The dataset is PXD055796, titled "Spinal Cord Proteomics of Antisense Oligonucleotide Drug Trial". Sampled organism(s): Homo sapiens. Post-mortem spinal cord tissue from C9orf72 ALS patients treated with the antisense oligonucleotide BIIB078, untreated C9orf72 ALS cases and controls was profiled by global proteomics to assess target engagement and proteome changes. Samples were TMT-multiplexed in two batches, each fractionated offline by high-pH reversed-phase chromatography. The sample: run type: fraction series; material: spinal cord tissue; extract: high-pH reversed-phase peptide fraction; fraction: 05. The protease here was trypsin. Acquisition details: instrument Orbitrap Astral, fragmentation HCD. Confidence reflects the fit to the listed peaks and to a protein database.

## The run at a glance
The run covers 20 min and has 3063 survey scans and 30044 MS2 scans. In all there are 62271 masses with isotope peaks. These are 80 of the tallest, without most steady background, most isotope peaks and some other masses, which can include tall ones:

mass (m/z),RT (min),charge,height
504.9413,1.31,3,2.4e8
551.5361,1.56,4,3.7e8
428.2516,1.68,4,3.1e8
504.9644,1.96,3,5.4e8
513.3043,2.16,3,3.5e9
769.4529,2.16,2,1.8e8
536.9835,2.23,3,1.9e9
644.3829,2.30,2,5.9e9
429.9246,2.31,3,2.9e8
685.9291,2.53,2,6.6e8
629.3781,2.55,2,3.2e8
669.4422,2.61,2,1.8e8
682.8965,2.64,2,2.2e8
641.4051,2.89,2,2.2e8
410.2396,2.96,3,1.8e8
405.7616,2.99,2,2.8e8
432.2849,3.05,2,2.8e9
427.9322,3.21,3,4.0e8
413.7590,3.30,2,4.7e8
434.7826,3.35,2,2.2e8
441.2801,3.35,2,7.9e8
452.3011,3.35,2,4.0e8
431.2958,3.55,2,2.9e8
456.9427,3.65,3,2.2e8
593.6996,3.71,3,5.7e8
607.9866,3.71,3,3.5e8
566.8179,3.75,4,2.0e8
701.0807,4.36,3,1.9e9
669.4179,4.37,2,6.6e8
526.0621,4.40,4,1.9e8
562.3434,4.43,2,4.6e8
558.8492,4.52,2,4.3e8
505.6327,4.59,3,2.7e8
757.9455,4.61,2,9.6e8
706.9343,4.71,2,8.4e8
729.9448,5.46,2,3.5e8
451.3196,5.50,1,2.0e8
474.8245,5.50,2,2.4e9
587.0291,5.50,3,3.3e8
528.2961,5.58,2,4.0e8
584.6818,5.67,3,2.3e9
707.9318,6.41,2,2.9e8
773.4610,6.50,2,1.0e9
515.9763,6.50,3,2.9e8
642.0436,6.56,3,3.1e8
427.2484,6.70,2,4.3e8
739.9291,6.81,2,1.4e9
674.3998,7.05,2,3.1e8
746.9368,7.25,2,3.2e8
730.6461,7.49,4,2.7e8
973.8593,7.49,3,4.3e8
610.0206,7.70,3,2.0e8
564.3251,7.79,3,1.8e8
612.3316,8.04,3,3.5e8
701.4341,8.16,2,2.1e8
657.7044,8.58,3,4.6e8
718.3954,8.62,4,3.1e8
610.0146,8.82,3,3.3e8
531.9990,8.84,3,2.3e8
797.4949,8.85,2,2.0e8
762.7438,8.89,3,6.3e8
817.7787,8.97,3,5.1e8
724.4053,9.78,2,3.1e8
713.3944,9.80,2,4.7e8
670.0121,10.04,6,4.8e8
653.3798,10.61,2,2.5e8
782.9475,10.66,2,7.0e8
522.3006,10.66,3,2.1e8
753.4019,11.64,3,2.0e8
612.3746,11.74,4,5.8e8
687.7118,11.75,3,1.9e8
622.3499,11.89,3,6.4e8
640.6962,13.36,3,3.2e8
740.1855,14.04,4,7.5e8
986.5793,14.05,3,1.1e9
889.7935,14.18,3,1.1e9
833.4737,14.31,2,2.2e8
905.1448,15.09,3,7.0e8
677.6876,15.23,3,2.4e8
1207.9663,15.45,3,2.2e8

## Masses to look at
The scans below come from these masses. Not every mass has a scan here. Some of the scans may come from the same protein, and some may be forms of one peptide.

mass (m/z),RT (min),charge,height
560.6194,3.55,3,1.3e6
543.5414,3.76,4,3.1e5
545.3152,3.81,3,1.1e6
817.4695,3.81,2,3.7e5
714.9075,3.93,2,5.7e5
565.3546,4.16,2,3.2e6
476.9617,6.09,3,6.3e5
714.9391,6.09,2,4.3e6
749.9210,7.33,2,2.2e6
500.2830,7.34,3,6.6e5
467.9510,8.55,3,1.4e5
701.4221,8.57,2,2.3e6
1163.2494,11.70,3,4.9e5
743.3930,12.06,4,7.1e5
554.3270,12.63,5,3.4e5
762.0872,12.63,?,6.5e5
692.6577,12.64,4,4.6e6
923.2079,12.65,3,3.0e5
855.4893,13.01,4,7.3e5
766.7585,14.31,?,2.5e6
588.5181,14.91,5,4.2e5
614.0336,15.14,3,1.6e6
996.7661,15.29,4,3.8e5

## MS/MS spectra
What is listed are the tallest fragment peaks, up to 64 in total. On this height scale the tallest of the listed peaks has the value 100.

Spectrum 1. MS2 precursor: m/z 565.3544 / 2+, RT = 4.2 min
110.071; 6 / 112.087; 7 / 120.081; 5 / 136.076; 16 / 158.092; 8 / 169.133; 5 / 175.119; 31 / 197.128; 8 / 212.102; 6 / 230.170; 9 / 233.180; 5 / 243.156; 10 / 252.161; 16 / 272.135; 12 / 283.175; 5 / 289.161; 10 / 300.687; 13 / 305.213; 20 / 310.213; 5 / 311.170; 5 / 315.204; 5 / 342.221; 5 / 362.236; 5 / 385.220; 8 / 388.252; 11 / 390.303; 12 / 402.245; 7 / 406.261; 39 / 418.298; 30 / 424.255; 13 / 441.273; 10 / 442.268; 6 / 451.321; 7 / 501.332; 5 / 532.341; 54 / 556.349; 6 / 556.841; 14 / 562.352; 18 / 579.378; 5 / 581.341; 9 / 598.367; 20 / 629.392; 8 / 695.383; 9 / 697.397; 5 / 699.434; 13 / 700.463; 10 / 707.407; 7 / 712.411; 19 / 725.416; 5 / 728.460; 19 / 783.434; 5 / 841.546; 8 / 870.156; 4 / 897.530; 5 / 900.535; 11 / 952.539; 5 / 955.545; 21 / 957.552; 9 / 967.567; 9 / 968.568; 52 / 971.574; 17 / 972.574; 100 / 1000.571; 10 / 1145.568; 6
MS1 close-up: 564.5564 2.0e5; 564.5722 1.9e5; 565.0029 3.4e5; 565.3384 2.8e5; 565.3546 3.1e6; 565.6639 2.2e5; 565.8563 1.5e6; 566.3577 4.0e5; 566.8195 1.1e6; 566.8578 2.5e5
Peptide: [+304.2071]-LNPVLNR (confident)
Protein: Cytoplasmic dynein 1 heavy chain 1 (DYNC1H1, Q14204)
Explained peaks:
- 112.087: Imm-R-NH3
- 158.092: y1-NH3
- 175.119: y1
- 272.135: y2-NH3
- 289.161: y2
- 305.213: intact tag
- 310.213: internal PVL
- 311.170: internal NPV
- 385.220: y3-NH3
- 390.303: a1
- 402.245: y3
- 418.298: b1
- 424.255: internal NPVL
- 532.341: b2
- 556.349: precursor-H2O++
- 556.841: precursor-NH3++
- 581.341: y5-NH3
- 598.367: y5
- 629.392: b3
- 695.383: y6-NH3
- 700.463: a4
- 712.411: y6
- 728.460: b4
- 841.546: b5

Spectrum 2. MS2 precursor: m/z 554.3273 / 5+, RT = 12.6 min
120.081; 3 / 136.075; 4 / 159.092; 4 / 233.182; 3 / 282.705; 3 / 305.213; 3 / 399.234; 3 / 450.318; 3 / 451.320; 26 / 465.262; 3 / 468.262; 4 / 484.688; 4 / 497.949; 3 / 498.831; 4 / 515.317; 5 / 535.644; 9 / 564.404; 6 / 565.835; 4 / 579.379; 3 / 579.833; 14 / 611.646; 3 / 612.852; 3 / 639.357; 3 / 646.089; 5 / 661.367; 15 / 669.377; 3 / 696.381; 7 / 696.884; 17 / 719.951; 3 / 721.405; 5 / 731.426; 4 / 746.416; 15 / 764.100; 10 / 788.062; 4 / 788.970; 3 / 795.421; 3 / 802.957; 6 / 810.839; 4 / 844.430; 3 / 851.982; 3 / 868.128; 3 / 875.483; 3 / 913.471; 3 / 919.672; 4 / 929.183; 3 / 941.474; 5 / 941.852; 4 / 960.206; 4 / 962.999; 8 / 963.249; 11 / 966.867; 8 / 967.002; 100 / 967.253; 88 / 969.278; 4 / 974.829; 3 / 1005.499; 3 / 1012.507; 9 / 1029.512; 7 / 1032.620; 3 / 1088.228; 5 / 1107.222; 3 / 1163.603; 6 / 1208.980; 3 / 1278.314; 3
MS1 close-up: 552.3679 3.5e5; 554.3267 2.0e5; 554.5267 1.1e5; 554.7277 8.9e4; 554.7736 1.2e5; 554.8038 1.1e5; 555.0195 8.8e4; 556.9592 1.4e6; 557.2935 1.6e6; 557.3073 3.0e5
Peptide: [+304.2071]-YK[+304.2071]EEYAVLISEAQAIK[+304.2071] (confident)
Protein: Cytoplasmic dynein 1 heavy chain 1 (DYNC1H1, Q14204)
Explained peaks:
- 136.075: Imm-Y
- 282.705: y2++
- 305.213: intact tag
- 451.320: y1
- 515.317: b3++
- 564.404: y2
- 579.833: b4++
- 661.367: b5++
- 696.884: b6++
- 746.416: b7++
- 802.957: b8++

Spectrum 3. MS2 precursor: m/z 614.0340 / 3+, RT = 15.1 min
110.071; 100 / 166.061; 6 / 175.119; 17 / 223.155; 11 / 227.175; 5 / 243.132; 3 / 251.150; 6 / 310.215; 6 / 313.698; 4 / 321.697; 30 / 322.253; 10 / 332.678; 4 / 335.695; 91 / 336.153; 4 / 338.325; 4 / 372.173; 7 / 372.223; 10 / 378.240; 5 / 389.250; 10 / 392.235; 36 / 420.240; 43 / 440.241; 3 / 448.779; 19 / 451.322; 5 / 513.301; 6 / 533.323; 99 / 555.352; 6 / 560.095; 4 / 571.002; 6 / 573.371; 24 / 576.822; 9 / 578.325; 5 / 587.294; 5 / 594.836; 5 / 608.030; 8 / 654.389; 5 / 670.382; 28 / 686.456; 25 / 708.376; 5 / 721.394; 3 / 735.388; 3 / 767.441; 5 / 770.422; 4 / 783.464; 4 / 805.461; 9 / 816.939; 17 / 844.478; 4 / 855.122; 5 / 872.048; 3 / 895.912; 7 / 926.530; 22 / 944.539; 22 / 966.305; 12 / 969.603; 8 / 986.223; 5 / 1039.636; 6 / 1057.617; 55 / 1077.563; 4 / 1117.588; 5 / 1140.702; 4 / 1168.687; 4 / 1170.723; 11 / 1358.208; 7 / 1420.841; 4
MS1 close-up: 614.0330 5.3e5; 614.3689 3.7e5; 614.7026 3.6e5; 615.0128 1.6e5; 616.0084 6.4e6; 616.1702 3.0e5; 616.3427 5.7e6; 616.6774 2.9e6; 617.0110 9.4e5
Peptide: [+304.2071]-DLHLLEEIALTLR (confident)
Protein: Utrophin (UTRN, P46939)
Explained peaks:
- 110.071: Imm-H
- 175.119: y1
- 223.155: internal LH-CO
- 227.175: internal LL
- 243.132: internal LE
- 251.150: internal LH
- 335.695: b3++
- 372.173: internal LEE
- 372.223: y3-NH3
- 389.250: y3
- 392.235: b4++
- 420.240: b1
- 448.779: b5++
- 513.301: b6++
- 533.323: b2
- 555.352: y5-H2O
- 573.371: y5
- 608.030: precursor-H2O+++
- 654.389: y11++
- 670.382: b3
- 686.456: y6
- 783.464: b4
- 926.530: y8-H2O
- 944.539: y8
- 1057.617: y9
- 1170.723: y10
- 1420.841: y12

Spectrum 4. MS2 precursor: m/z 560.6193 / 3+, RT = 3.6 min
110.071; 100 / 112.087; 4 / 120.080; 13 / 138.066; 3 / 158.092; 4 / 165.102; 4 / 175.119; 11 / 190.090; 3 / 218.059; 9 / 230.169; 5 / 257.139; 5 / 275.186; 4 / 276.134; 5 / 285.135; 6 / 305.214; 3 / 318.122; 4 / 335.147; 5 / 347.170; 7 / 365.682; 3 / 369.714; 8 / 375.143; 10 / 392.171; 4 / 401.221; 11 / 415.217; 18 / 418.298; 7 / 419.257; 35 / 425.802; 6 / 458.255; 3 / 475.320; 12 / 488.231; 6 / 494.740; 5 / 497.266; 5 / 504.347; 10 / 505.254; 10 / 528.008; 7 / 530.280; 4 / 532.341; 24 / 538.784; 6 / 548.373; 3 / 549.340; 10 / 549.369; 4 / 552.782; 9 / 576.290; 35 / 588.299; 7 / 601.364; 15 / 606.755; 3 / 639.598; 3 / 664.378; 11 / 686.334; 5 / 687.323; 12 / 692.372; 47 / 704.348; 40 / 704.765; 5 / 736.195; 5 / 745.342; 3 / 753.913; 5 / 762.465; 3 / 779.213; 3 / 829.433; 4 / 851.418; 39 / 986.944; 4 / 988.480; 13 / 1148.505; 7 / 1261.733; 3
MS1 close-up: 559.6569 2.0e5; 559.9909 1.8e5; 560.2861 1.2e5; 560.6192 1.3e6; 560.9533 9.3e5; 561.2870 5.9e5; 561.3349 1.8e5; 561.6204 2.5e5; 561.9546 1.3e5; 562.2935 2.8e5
Peptide: [+304.2071]-NLC[+57.0215]HFQALGC[+57.0215]R (confident)
Protein: Pyrroline-5-carboxylate reductase 3 (PYCR3, Q53H96)
Explained peaks:
- 110.071: Imm-H
- 112.087: Imm-R-NH3
- 120.080: Imm-F
- 158.092: y1-NH3
- 175.119: y1
- 218.059: internal GC[+57.0215]
- 257.139: internal HF-CO
- 276.134: internal FQ
- 285.135: internal HF
- 305.214: intact tag
- 318.122: y2-NH3
- 335.147: y2
- 347.170: internal FQA
- 375.143: y3-NH3
- 392.171: y3
- 415.217: b4++
- 419.257: b1
- 488.231: y4-NH3
- 494.740: y8++
- 504.347: a2
- 505.254: y4
- 532.341: b2
- 552.782: b6++
- 576.290: y5
- 588.299: b7++
- 664.378: a3
- 687.323: y6-NH3
- 692.372: b3
- 704.348: y6
- 829.433: b4
- 851.418: y7
- 988.480: y8
- 1148.505: y9

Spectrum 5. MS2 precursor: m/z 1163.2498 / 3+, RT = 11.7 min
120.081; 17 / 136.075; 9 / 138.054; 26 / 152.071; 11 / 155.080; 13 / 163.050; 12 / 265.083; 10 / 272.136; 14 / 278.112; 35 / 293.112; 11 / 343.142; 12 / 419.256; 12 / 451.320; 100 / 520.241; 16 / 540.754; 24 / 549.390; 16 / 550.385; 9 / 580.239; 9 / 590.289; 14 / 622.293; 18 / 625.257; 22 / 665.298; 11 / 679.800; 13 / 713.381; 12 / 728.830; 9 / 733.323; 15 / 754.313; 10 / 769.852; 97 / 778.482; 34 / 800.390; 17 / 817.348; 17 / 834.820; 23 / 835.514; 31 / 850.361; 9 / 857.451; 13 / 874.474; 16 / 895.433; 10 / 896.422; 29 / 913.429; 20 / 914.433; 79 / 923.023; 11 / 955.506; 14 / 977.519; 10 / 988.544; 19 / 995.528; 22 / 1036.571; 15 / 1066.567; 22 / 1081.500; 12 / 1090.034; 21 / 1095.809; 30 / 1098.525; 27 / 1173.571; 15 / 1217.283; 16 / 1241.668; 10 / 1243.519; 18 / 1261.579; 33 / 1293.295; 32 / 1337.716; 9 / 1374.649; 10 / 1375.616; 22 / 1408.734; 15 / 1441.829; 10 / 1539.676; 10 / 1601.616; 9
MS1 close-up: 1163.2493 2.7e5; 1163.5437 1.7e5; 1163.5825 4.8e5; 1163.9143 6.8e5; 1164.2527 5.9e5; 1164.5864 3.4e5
Peptide: [+304.2071]-NYMSNPSYNYEIVN[+0.9840]RASLAC[+57.0215]GPMVK[+304.2071] (tentative) / [+304.2071]-NYMSNPSYN[+0.9840]YEIVNRASLAC[+57.0215]GPMVK[+304.2071] (doubtful)
Protein: Cytoplasmic dynein 1 heavy chain 1 (DYNC1H1, Q14204)
Explained peaks for the first candidate:
- 136.075: Imm-Y
- 419.256: b1
- 451.320: y1
- 520.241: internal NYEI
- 550.385: y2
- 625.257: internal PSYNY
- 778.482: y4
- 800.390: b4
- 896.422: b5-H2O
- 914.433: b5
- 995.528: y6
- 1066.567: y7
- 1081.500: b7-NH3
- 1098.525: b7
- 1261.579: b8
- 1337.716: y10
- 1375.616: b9

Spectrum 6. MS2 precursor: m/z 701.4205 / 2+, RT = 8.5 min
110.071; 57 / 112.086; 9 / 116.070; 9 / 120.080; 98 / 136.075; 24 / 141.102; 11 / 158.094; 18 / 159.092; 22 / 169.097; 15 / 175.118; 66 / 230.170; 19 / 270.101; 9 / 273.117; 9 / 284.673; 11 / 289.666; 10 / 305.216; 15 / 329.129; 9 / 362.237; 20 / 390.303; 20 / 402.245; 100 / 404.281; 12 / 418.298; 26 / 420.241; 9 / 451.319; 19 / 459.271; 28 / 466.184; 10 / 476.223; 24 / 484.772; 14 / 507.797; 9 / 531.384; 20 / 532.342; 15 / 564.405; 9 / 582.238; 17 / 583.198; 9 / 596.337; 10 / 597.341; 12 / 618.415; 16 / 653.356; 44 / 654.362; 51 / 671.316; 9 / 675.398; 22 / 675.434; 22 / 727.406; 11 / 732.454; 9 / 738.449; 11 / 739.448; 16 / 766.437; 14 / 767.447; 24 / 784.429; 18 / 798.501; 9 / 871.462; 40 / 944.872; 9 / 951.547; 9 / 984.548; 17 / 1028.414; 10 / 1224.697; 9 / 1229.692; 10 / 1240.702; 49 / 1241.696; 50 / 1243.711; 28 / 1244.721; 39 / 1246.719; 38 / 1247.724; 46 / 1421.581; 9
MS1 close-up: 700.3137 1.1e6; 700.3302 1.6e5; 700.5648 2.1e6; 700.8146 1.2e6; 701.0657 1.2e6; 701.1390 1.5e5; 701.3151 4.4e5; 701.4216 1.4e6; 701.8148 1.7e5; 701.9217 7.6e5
Peptide: [+304.2071]-LLSGPLDQVR (confident)
Protein: Tyrosine-protein phosphatase non-receptor type 23 (PTPN23, Q9H3S7)
Explained peaks:
- 112.086: Imm-R-NH3
- 158.094: y1-NH3
- 175.118: y1
- 305.216: intact tag
- 390.303: a1
- 402.245: y3
- 418.298: b1
- 531.384: b2
- 618.415: b3
- 675.434: b4
- 727.406: y6
- 784.429: y7
- 871.462: y8
- 984.548: y9
Apparently also in the isolation window: [+304.2071]-GFSGIFPAC[+57.0215]HPC[+57.0215]HAC[+57.0215]FGDWDR [z=4] - y3 476.223, b3 596.337, b4 653.356, b5 766.437

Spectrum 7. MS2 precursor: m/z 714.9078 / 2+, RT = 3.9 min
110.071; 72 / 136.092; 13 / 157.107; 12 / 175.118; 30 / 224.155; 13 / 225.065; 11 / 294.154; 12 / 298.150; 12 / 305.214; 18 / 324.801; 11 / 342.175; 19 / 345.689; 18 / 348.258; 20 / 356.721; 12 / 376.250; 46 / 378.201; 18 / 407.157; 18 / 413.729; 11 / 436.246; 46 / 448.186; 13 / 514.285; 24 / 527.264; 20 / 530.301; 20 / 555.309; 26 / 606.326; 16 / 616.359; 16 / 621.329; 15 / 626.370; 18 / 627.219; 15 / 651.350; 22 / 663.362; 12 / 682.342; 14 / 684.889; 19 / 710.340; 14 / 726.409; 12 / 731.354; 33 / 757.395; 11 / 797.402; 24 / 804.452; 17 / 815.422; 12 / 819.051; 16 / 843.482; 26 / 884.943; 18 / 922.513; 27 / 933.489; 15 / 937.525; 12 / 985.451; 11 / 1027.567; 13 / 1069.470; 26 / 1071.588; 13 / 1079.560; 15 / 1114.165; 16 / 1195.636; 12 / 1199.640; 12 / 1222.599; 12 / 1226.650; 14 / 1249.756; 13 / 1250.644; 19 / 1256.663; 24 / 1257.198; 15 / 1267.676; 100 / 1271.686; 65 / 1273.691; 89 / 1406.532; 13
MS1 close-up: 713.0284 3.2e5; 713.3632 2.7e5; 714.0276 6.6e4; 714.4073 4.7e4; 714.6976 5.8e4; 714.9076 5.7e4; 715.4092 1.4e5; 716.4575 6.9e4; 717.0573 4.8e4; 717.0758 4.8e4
Peptide: [+304.2071]-AMNLHVGNLR (fairly confident)
Protein: Tyrosine-protein phosphatase non-receptor type 23 (PTPN23, Q9H3S7)
Explained peaks:
- 110.071: Imm-H
- 157.107: y1-H2O
- 175.118: y1
- 294.154: internal HVG
- 305.214: intact tag
- 348.258: a1
- 376.250: b1
- 436.246: b5++
- 514.285: b7++
- 621.329: b3
- 922.513: y8
- 1027.567: b7

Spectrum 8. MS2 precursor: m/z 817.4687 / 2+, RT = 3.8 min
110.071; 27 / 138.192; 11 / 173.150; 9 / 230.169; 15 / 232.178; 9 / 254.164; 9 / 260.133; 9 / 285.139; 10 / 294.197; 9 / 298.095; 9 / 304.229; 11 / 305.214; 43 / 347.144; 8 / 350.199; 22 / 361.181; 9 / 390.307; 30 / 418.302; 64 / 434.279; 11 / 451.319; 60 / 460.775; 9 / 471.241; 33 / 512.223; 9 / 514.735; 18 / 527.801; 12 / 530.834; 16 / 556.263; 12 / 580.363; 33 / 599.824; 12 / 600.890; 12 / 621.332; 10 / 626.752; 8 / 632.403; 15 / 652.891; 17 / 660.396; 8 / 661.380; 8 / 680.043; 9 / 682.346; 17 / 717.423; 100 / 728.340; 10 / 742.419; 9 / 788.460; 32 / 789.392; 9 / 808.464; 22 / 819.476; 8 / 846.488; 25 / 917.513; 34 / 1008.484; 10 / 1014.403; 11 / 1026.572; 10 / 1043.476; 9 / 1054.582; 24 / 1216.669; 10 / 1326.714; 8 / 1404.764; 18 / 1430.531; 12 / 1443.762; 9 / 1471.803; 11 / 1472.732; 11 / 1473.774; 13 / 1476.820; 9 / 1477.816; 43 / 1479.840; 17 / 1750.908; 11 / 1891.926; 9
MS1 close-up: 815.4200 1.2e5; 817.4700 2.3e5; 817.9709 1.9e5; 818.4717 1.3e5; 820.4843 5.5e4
Peptide: [+304.2071]-LQNWAHEK[+304.2071] (confident)
Protein: Vacuolar protein sorting-associated protein 11 homolog (VPS11, Q9H270)
Explained peaks:
- 110.071: Imm-H
- 305.214: intact tag
- 390.307: a1
- 418.302: b1
- 451.319: y1
- 527.801: b6++
- 580.363: y2
- 599.824: y7-H2O++
- 632.403: a3
- 660.396: b3
- 717.423: y3
- 788.460: y4
- 808.464: precursor-H2O++
- 846.488: b4
- 917.513: b5
- 1054.582: b6

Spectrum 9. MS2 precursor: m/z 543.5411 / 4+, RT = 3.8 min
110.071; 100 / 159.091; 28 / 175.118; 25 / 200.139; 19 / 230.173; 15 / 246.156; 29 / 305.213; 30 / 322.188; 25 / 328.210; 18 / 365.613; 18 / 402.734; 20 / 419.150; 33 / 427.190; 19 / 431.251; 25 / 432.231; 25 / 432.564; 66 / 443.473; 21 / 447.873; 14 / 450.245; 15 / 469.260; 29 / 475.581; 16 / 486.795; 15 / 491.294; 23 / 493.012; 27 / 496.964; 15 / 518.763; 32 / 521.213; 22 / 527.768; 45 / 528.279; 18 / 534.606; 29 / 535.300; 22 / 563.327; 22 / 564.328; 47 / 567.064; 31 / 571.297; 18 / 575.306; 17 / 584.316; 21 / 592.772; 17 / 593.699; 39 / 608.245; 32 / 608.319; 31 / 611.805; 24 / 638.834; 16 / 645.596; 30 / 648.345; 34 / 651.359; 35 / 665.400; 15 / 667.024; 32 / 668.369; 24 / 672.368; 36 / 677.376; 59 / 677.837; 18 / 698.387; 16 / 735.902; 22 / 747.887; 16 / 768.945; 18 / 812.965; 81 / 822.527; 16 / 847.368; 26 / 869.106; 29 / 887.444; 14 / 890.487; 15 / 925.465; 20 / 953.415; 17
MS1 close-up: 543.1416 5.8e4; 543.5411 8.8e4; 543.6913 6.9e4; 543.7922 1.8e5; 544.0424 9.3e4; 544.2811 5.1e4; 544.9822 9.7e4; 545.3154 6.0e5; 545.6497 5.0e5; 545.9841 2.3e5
Peptide: [+304.2071]-TTWSHHLQQANIQFR (confident)
Protein: Cytoplasmic dynein 1 heavy chain 1 (DYNC1H1, Q14204)
Explained peaks:
- 110.071: Imm-H
- 159.091: Imm-W
- 175.118: y1
- 305.213: intact tag
- 322.188: y2
- 432.231: y3-H2O
- 432.564: b8+++
- 450.245: y3
- 518.763: b6-H2O++
- 527.768: b6++
- 563.327: y4
- 575.306: b7-H2O++
- 584.316: b7++
- 648.345: b8++
- 665.400: a3
- 677.376: y5
- 747.887: b10++

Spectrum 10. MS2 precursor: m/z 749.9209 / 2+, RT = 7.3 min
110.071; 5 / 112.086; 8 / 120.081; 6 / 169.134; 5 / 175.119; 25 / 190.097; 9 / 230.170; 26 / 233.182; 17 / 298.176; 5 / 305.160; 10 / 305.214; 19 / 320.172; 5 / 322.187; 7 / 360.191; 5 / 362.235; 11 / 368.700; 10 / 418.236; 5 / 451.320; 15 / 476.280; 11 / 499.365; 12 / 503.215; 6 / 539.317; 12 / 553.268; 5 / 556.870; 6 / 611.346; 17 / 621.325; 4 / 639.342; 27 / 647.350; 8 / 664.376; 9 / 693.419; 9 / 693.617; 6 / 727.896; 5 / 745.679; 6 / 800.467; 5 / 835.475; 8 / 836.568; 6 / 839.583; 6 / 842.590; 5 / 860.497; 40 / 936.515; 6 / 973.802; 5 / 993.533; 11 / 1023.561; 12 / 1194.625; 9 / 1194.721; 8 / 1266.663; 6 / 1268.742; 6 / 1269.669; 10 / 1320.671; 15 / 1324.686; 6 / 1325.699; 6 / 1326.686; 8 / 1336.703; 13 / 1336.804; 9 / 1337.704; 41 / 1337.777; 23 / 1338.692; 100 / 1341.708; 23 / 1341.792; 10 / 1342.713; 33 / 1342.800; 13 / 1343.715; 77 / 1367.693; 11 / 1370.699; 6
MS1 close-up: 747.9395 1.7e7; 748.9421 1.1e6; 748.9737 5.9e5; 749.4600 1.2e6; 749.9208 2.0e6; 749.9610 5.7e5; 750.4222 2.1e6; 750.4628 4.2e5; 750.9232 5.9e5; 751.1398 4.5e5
Peptide: [+304.2071]-GNYPVTGLAFR (confident)
Protein: Vacuolar protein sorting-associated protein 11 homolog (VPS11, Q9H270)
Explained peaks:
- 112.086: Imm-R-NH3
- 120.081: Imm-F
- 175.119: y1
- 298.176: internal PVT
- 305.160: y2-NH3
- 305.214: intact tag
- 322.187: y2
- 360.191: internal YPV
- 362.235: b1
- 476.280: b2
- 539.317: internal PVTGLA
- 611.346: a3
- 621.325: b3-H2O
- 639.342: b3
- 647.350: y6-NH3
- 664.376: y6
- 860.497: y8
- 936.515: b6
- 993.533: b7
- 1023.561: y9

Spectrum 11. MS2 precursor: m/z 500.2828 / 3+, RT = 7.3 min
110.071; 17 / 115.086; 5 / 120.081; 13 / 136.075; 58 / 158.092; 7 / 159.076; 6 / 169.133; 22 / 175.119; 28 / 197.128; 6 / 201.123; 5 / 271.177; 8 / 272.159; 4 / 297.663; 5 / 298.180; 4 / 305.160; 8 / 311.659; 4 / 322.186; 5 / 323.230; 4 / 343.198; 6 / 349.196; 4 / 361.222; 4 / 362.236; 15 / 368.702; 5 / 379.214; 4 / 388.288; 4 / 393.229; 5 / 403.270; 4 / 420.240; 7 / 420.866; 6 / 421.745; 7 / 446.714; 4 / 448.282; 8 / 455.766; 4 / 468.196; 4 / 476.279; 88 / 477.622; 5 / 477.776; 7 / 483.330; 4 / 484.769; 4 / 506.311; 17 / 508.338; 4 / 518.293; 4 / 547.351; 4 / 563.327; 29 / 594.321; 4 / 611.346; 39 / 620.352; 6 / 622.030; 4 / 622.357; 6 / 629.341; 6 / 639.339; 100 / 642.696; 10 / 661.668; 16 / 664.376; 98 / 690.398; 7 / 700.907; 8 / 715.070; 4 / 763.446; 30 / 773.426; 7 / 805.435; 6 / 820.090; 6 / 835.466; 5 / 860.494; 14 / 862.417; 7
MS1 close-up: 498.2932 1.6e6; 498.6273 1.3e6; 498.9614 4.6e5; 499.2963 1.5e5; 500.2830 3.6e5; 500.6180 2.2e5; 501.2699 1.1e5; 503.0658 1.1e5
Same neutral mass as scan 10, at another charge and at about the same time. Shared peaks include scan 10's b1, b2, b3, y1, y2, y6 and y8.
Peptide: [+304.2071]-GNYPVTGLAFR (confident)
Protein: Vacuolar protein sorting-associated protein 11 homolog (VPS11, Q9H270)
Explained peaks:
- 120.081: Imm-F
- 136.075: Imm-Y
- 158.092: y1-NH3
- 159.076: internal TG
- 169.133: internal PV-CO
- 175.119: y1
- 197.128: internal PV
- 201.123: internal VT
- 272.159: internal TGL
- 305.160: y2-NH3
- 322.186: y2
- 343.198: internal TGLA
- 362.236: b1
- 393.229: y3
- 421.745: y8-H2O++
- 448.282: a2
- 476.279: b2
- 506.311: y4
- 563.327: y5
- 611.346: a3
- 639.339: b3
- 664.376: y6
- 763.446: y7
- 835.466: b5
- 860.494: y8

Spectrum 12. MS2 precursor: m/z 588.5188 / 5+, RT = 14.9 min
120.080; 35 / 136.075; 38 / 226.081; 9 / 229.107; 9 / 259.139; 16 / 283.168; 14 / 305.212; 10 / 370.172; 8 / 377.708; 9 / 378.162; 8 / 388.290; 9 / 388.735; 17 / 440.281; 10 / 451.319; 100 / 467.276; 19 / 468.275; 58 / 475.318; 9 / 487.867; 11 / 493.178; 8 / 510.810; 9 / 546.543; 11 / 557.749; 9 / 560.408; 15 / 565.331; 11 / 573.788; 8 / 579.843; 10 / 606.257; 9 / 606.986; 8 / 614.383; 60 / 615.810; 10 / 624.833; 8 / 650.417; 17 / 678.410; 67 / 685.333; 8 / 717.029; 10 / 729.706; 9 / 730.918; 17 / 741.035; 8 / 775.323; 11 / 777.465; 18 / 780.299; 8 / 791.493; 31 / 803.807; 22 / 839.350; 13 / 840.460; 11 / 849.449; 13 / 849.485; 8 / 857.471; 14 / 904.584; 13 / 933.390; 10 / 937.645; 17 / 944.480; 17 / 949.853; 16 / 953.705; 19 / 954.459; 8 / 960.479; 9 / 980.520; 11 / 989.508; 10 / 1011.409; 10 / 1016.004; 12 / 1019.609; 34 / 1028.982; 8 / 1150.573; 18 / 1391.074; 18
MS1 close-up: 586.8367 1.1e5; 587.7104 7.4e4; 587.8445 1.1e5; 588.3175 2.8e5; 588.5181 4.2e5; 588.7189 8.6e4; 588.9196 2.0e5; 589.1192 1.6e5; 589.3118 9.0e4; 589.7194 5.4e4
Peptide: [+304.2071]-YPLIIDPSGQATEFIMNEYK[+304.2071] selected as M+1 (confident)
Protein: Cytoplasmic dynein 1 heavy chain 1 (DYNC1H1, Q14204)
Explained peaks:
- 120.080: Imm-F
- 136.075: Imm-Y
- 305.212: intact tag
- 370.172: internal PSGQ
- 378.162: internal TEF
- 440.281: a1
- 451.319: y1
- 468.275: b1
- 565.331: b2
- 614.383: y2
- 624.833: y7++
- 650.417: a3
- 678.410: b3
- 791.493: b4
- 857.471: y4
- 904.584: b5
- 1019.609: b6

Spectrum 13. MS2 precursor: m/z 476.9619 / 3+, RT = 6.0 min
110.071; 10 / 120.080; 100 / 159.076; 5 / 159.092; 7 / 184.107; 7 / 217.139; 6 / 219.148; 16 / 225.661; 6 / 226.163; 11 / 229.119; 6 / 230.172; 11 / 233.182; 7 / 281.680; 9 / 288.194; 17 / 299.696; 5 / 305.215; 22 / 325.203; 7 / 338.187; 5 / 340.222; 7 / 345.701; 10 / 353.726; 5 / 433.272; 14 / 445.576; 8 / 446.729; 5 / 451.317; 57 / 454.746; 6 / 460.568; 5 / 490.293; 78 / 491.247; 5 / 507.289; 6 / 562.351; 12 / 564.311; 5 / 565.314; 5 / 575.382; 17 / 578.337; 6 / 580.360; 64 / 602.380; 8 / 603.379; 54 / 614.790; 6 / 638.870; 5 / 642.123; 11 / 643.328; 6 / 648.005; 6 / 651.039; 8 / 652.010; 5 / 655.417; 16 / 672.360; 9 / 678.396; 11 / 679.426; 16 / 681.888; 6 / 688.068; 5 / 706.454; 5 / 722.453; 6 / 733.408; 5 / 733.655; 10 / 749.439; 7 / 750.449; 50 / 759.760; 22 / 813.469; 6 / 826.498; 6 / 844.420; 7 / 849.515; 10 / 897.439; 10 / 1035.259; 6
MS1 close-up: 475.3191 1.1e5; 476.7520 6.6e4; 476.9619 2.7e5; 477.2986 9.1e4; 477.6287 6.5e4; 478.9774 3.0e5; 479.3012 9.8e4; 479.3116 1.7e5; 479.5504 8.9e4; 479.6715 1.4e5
Peptide: [+304.2071]-QGIFVEK[+304.2071] (confident)
Protein: Ras-related protein Rap-1b (RAP1B, P61224) (or a close relative)
Explained peaks:
- 120.080: Imm-F
- 226.163: y1++
- 229.119: internal VE
- 281.680: y2-H2O++
- 305.215: intact tag
- 340.222: y3++
- 433.272: b1
- 451.317: y1
- 490.293: b2
- 562.351: y2-H2O
- 575.382: a3
- 580.360: y2
- 603.379: b3
- 679.426: y3
- 722.453: a4
- 733.408: b4-NH3
- 750.449: b4
- 826.498: y4
- 849.515: b5

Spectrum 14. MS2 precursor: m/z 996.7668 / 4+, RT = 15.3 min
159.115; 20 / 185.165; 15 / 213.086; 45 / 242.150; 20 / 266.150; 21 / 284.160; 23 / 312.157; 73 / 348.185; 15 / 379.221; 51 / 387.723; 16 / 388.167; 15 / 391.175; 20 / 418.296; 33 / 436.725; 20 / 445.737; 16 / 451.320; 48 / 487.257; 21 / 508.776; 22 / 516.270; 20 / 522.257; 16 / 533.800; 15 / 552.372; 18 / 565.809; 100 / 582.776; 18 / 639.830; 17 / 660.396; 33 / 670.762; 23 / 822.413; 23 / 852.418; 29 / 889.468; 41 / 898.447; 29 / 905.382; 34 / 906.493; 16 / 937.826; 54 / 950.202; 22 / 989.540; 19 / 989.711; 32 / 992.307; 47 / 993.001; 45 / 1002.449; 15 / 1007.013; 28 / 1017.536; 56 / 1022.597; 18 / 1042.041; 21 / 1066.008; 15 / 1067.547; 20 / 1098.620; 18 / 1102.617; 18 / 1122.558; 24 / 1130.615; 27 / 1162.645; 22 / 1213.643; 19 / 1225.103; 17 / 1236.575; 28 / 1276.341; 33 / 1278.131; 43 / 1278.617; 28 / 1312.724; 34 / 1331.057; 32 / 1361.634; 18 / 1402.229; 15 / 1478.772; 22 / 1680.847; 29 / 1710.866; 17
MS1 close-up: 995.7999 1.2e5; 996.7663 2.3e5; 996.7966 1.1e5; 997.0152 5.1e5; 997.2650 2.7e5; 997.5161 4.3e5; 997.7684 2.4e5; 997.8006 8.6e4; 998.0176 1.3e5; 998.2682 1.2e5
Peptide: [+304.2071]-LNQNDQLLSVPDVINC[+57.0215]LTTTYDGLEQM[+15.9949]HK[+304.2071] (fairly confident)
Protein: Utrophin (UTRN, P46939)
Explained peaks:
- 266.150: internal SVP-H2O
- 284.160: internal SVP
- 312.157: internal VPD
- 388.167: internal INC[+57.0215]
- 418.296: b1
- 451.320: y1
- 660.396: b3
- 852.418: y19+++
- 889.468: b5
- 989.540: a6
- 1017.536: b6
- 1066.008: y15++
- 1098.620: y7-CH4SO
- 1102.617: a7
- 1122.558: y16++
- 1130.615: b7
- 1213.643: y8-CH4SO
- 1278.131: y19++
- 1312.724: b9-H2O

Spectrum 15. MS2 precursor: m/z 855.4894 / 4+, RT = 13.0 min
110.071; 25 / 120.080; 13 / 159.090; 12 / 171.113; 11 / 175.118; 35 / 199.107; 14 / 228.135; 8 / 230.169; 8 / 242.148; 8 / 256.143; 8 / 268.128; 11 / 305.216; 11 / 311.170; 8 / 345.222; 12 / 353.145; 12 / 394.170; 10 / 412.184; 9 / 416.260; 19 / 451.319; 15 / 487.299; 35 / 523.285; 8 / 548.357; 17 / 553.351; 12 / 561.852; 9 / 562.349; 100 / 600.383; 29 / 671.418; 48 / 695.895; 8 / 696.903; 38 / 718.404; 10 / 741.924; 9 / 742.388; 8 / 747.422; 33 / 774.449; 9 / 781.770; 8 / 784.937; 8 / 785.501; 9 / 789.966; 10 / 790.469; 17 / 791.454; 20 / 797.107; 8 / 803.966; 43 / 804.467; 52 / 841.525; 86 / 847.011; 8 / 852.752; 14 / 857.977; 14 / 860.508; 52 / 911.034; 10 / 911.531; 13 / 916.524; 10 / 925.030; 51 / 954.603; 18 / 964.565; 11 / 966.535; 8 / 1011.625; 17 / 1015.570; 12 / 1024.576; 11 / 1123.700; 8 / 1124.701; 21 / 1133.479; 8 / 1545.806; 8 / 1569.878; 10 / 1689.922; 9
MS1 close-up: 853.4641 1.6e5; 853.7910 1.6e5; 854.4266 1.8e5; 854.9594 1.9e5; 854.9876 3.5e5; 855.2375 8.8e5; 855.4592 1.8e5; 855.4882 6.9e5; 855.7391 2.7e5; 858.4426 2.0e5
Peptide: [+304.2071]-DGTLK[+304.2071]PGDTIIEPTSGNTGIGLALAAAVR selected as M+2 (confident)
Protein: Cystathionine beta-synthase (CBS, P35520)
Explained peaks:
- 171.113: internal GI
- 175.118: y1
- 199.107: internal PT
- 228.135: internal GIG
- 242.148: internal GLA
- 305.216: intact tag
- 345.222: y3
- 416.260: y4
- 487.299: y5
- 553.351: b5-H2O++
- 562.349: b5++
- 600.383: y6
- 671.418: y7
- 696.903: b8++
- 747.422: b9++
- 784.937: y17++
- 803.966: b10++
- 804.467: b10++ M+1
- 841.525: y9
- 860.508: b11++
- 916.524: b12-NH3++
- 925.030: b12++
- 954.603: y10
- 964.565: b13-H2O++
- 1011.625: y11
- 1015.570: b14-NH3++
- 1123.700: b5
- 1124.701: b5 M+1

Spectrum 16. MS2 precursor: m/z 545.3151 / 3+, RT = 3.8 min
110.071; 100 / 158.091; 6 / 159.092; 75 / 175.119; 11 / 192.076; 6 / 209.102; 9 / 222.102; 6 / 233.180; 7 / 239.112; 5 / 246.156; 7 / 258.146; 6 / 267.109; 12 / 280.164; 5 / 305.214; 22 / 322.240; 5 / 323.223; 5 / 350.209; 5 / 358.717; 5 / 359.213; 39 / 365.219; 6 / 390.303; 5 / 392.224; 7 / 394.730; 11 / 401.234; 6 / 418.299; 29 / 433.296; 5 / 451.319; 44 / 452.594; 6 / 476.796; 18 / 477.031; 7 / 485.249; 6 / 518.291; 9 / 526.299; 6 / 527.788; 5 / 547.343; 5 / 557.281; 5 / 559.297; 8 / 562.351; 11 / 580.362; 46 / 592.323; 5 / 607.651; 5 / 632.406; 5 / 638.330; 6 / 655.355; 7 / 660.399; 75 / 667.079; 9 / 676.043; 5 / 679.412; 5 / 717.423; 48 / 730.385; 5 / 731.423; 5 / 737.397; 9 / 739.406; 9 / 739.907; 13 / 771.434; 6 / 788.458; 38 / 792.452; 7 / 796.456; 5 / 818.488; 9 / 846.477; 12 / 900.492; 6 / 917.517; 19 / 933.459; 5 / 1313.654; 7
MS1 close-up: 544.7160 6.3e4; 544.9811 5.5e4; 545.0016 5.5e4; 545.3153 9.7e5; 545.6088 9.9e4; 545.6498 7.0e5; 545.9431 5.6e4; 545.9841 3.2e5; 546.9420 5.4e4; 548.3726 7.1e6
The same neutral mass as scan 8, in a different charge state and at about the same time. The peaks in common include that scan's b3, b4, b5, b6++, y1, y2, y3 and y4.
Peptide: [+304.2071]-LQNWAHEK[+304.2071] (confident)
Protein: Vacuolar protein sorting-associated protein 11 homolog (VPS11, Q9H270)
Explained peaks:
- 110.071: Imm-H
- 159.092: Imm-W
- 209.102: internal AH
- 239.112: internal HE-CO
- 267.109: internal HE
- 305.214: intact tag
- 350.209: y3-H2O++
- 359.213: y3++
- 390.303: a1
- 394.730: y4++
- 418.299: b1
- 451.319: y1
- 527.788: b6++
- 562.351: y2-H2O
- 580.362: y2
- 632.406: a3
- 660.399: b3
- 717.423: y3
- 771.434: y4-NH3
- 788.458: y4
- 818.488: a4
- 846.477: b4
- 900.492: b5-NH3
- 917.517: b5

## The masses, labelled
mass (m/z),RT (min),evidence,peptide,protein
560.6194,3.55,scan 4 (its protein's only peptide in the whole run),[+304.2071]-NLC[+57.0215]HFQALGC[+57.0215]R,PYCR3 (rests on one peptide)
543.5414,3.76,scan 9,[+304.2071]-TTWSHHLQQANIQFR,DYNC1H1
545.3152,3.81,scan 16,[+304.2071]-LQNWAHEK[+304.2071],VPS11
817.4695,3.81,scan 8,[+304.2071]-LQNWAHEK[+304.2071],VPS11
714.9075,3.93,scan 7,[+304.2071]-AMNLHVGNLR,PTPN23
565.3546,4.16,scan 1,[+304.2071]-LNPVLNR,DYNC1H1
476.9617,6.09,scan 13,[+304.2071]-QGIFVEK[+304.2071],RAP1B (or a close relative)
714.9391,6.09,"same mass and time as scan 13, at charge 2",[+304.2071]-QGIFVEK[+304.2071],RAP1B (or a close relative)
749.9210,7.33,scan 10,[+304.2071]-GNYPVTGLAFR,VPS11
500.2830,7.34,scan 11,[+304.2071]-GNYPVTGLAFR,VPS11
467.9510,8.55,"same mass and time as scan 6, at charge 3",[+304.2071]-LLSGPLDQVR,PTPN23
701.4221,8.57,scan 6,[+304.2071]-LLSGPLDQVR,PTPN23
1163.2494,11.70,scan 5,[+304.2071]-NYMSNPSYNYEIVN[+0.9840]RASLAC[+57.0215]GPMVK[+304.2071] (uncertain),DYNC1H1
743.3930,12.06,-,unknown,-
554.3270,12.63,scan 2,[+304.2071]-YK[+304.2071]EEYAVLISEAQAIK[+304.2071],DYNC1H1
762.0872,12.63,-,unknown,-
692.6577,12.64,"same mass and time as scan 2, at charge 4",[+304.2071]-YK[+304.2071]EEYAVLISEAQAIK[+304.2071],DYNC1H1
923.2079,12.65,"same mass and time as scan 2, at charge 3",[+304.2071]-YK[+304.2071]EEYAVLISEAQAIK[+304.2071],DYNC1H1
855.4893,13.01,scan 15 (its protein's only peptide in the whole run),[+304.2071]-DGTLK[+304.2071]PGDTIIEPTSGNTGIGLALAAAVR selected as M+2,CBS (rests on one peptide)
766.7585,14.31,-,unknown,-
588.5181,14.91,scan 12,[+304.2071]-YPLIIDPSGQATEFIMNEYK[+304.2071] selected as M+1,DYNC1H1
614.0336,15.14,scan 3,[+304.2071]-DLHLLEEIALTLR,UTRN
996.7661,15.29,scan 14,[+304.2071]-LNQNDQLLSVPDVINC[+57.0215]LTTTYDGLEQM[+15.9949]HK[+304.2071],UTRN

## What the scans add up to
- Scans 1, 2, 5, 9 and 12: 5 peptides of Cytoplasmic dynein 1 heavy chain 1 (DYNC1H1, Q14204). These scans cover residues 3370-3394, 3447-3462, 3530-3544, 3586-3605 and 3645-3651 of its 4646 residues.
- Scans 3 and 14: 2 peptides of Utrophin (UTRN, P46939). These scans cover residues 1007-1019 and 2895-2923 of its 3433 residues.
- Scans 6 and 7: 2 peptides of Tyrosine-protein phosphatase non-receptor type 23 (PTPN23, Q9H3S7). These scans cover residues 518-537 of its 1636 residues.
- Scans 8, 10, 11 and 16: 2 peptides of Vacuolar protein sorting-associated protein 11 homolog (VPS11, Q9H270). These scans cover residues 185-195 and 631-638 of its 941 residues.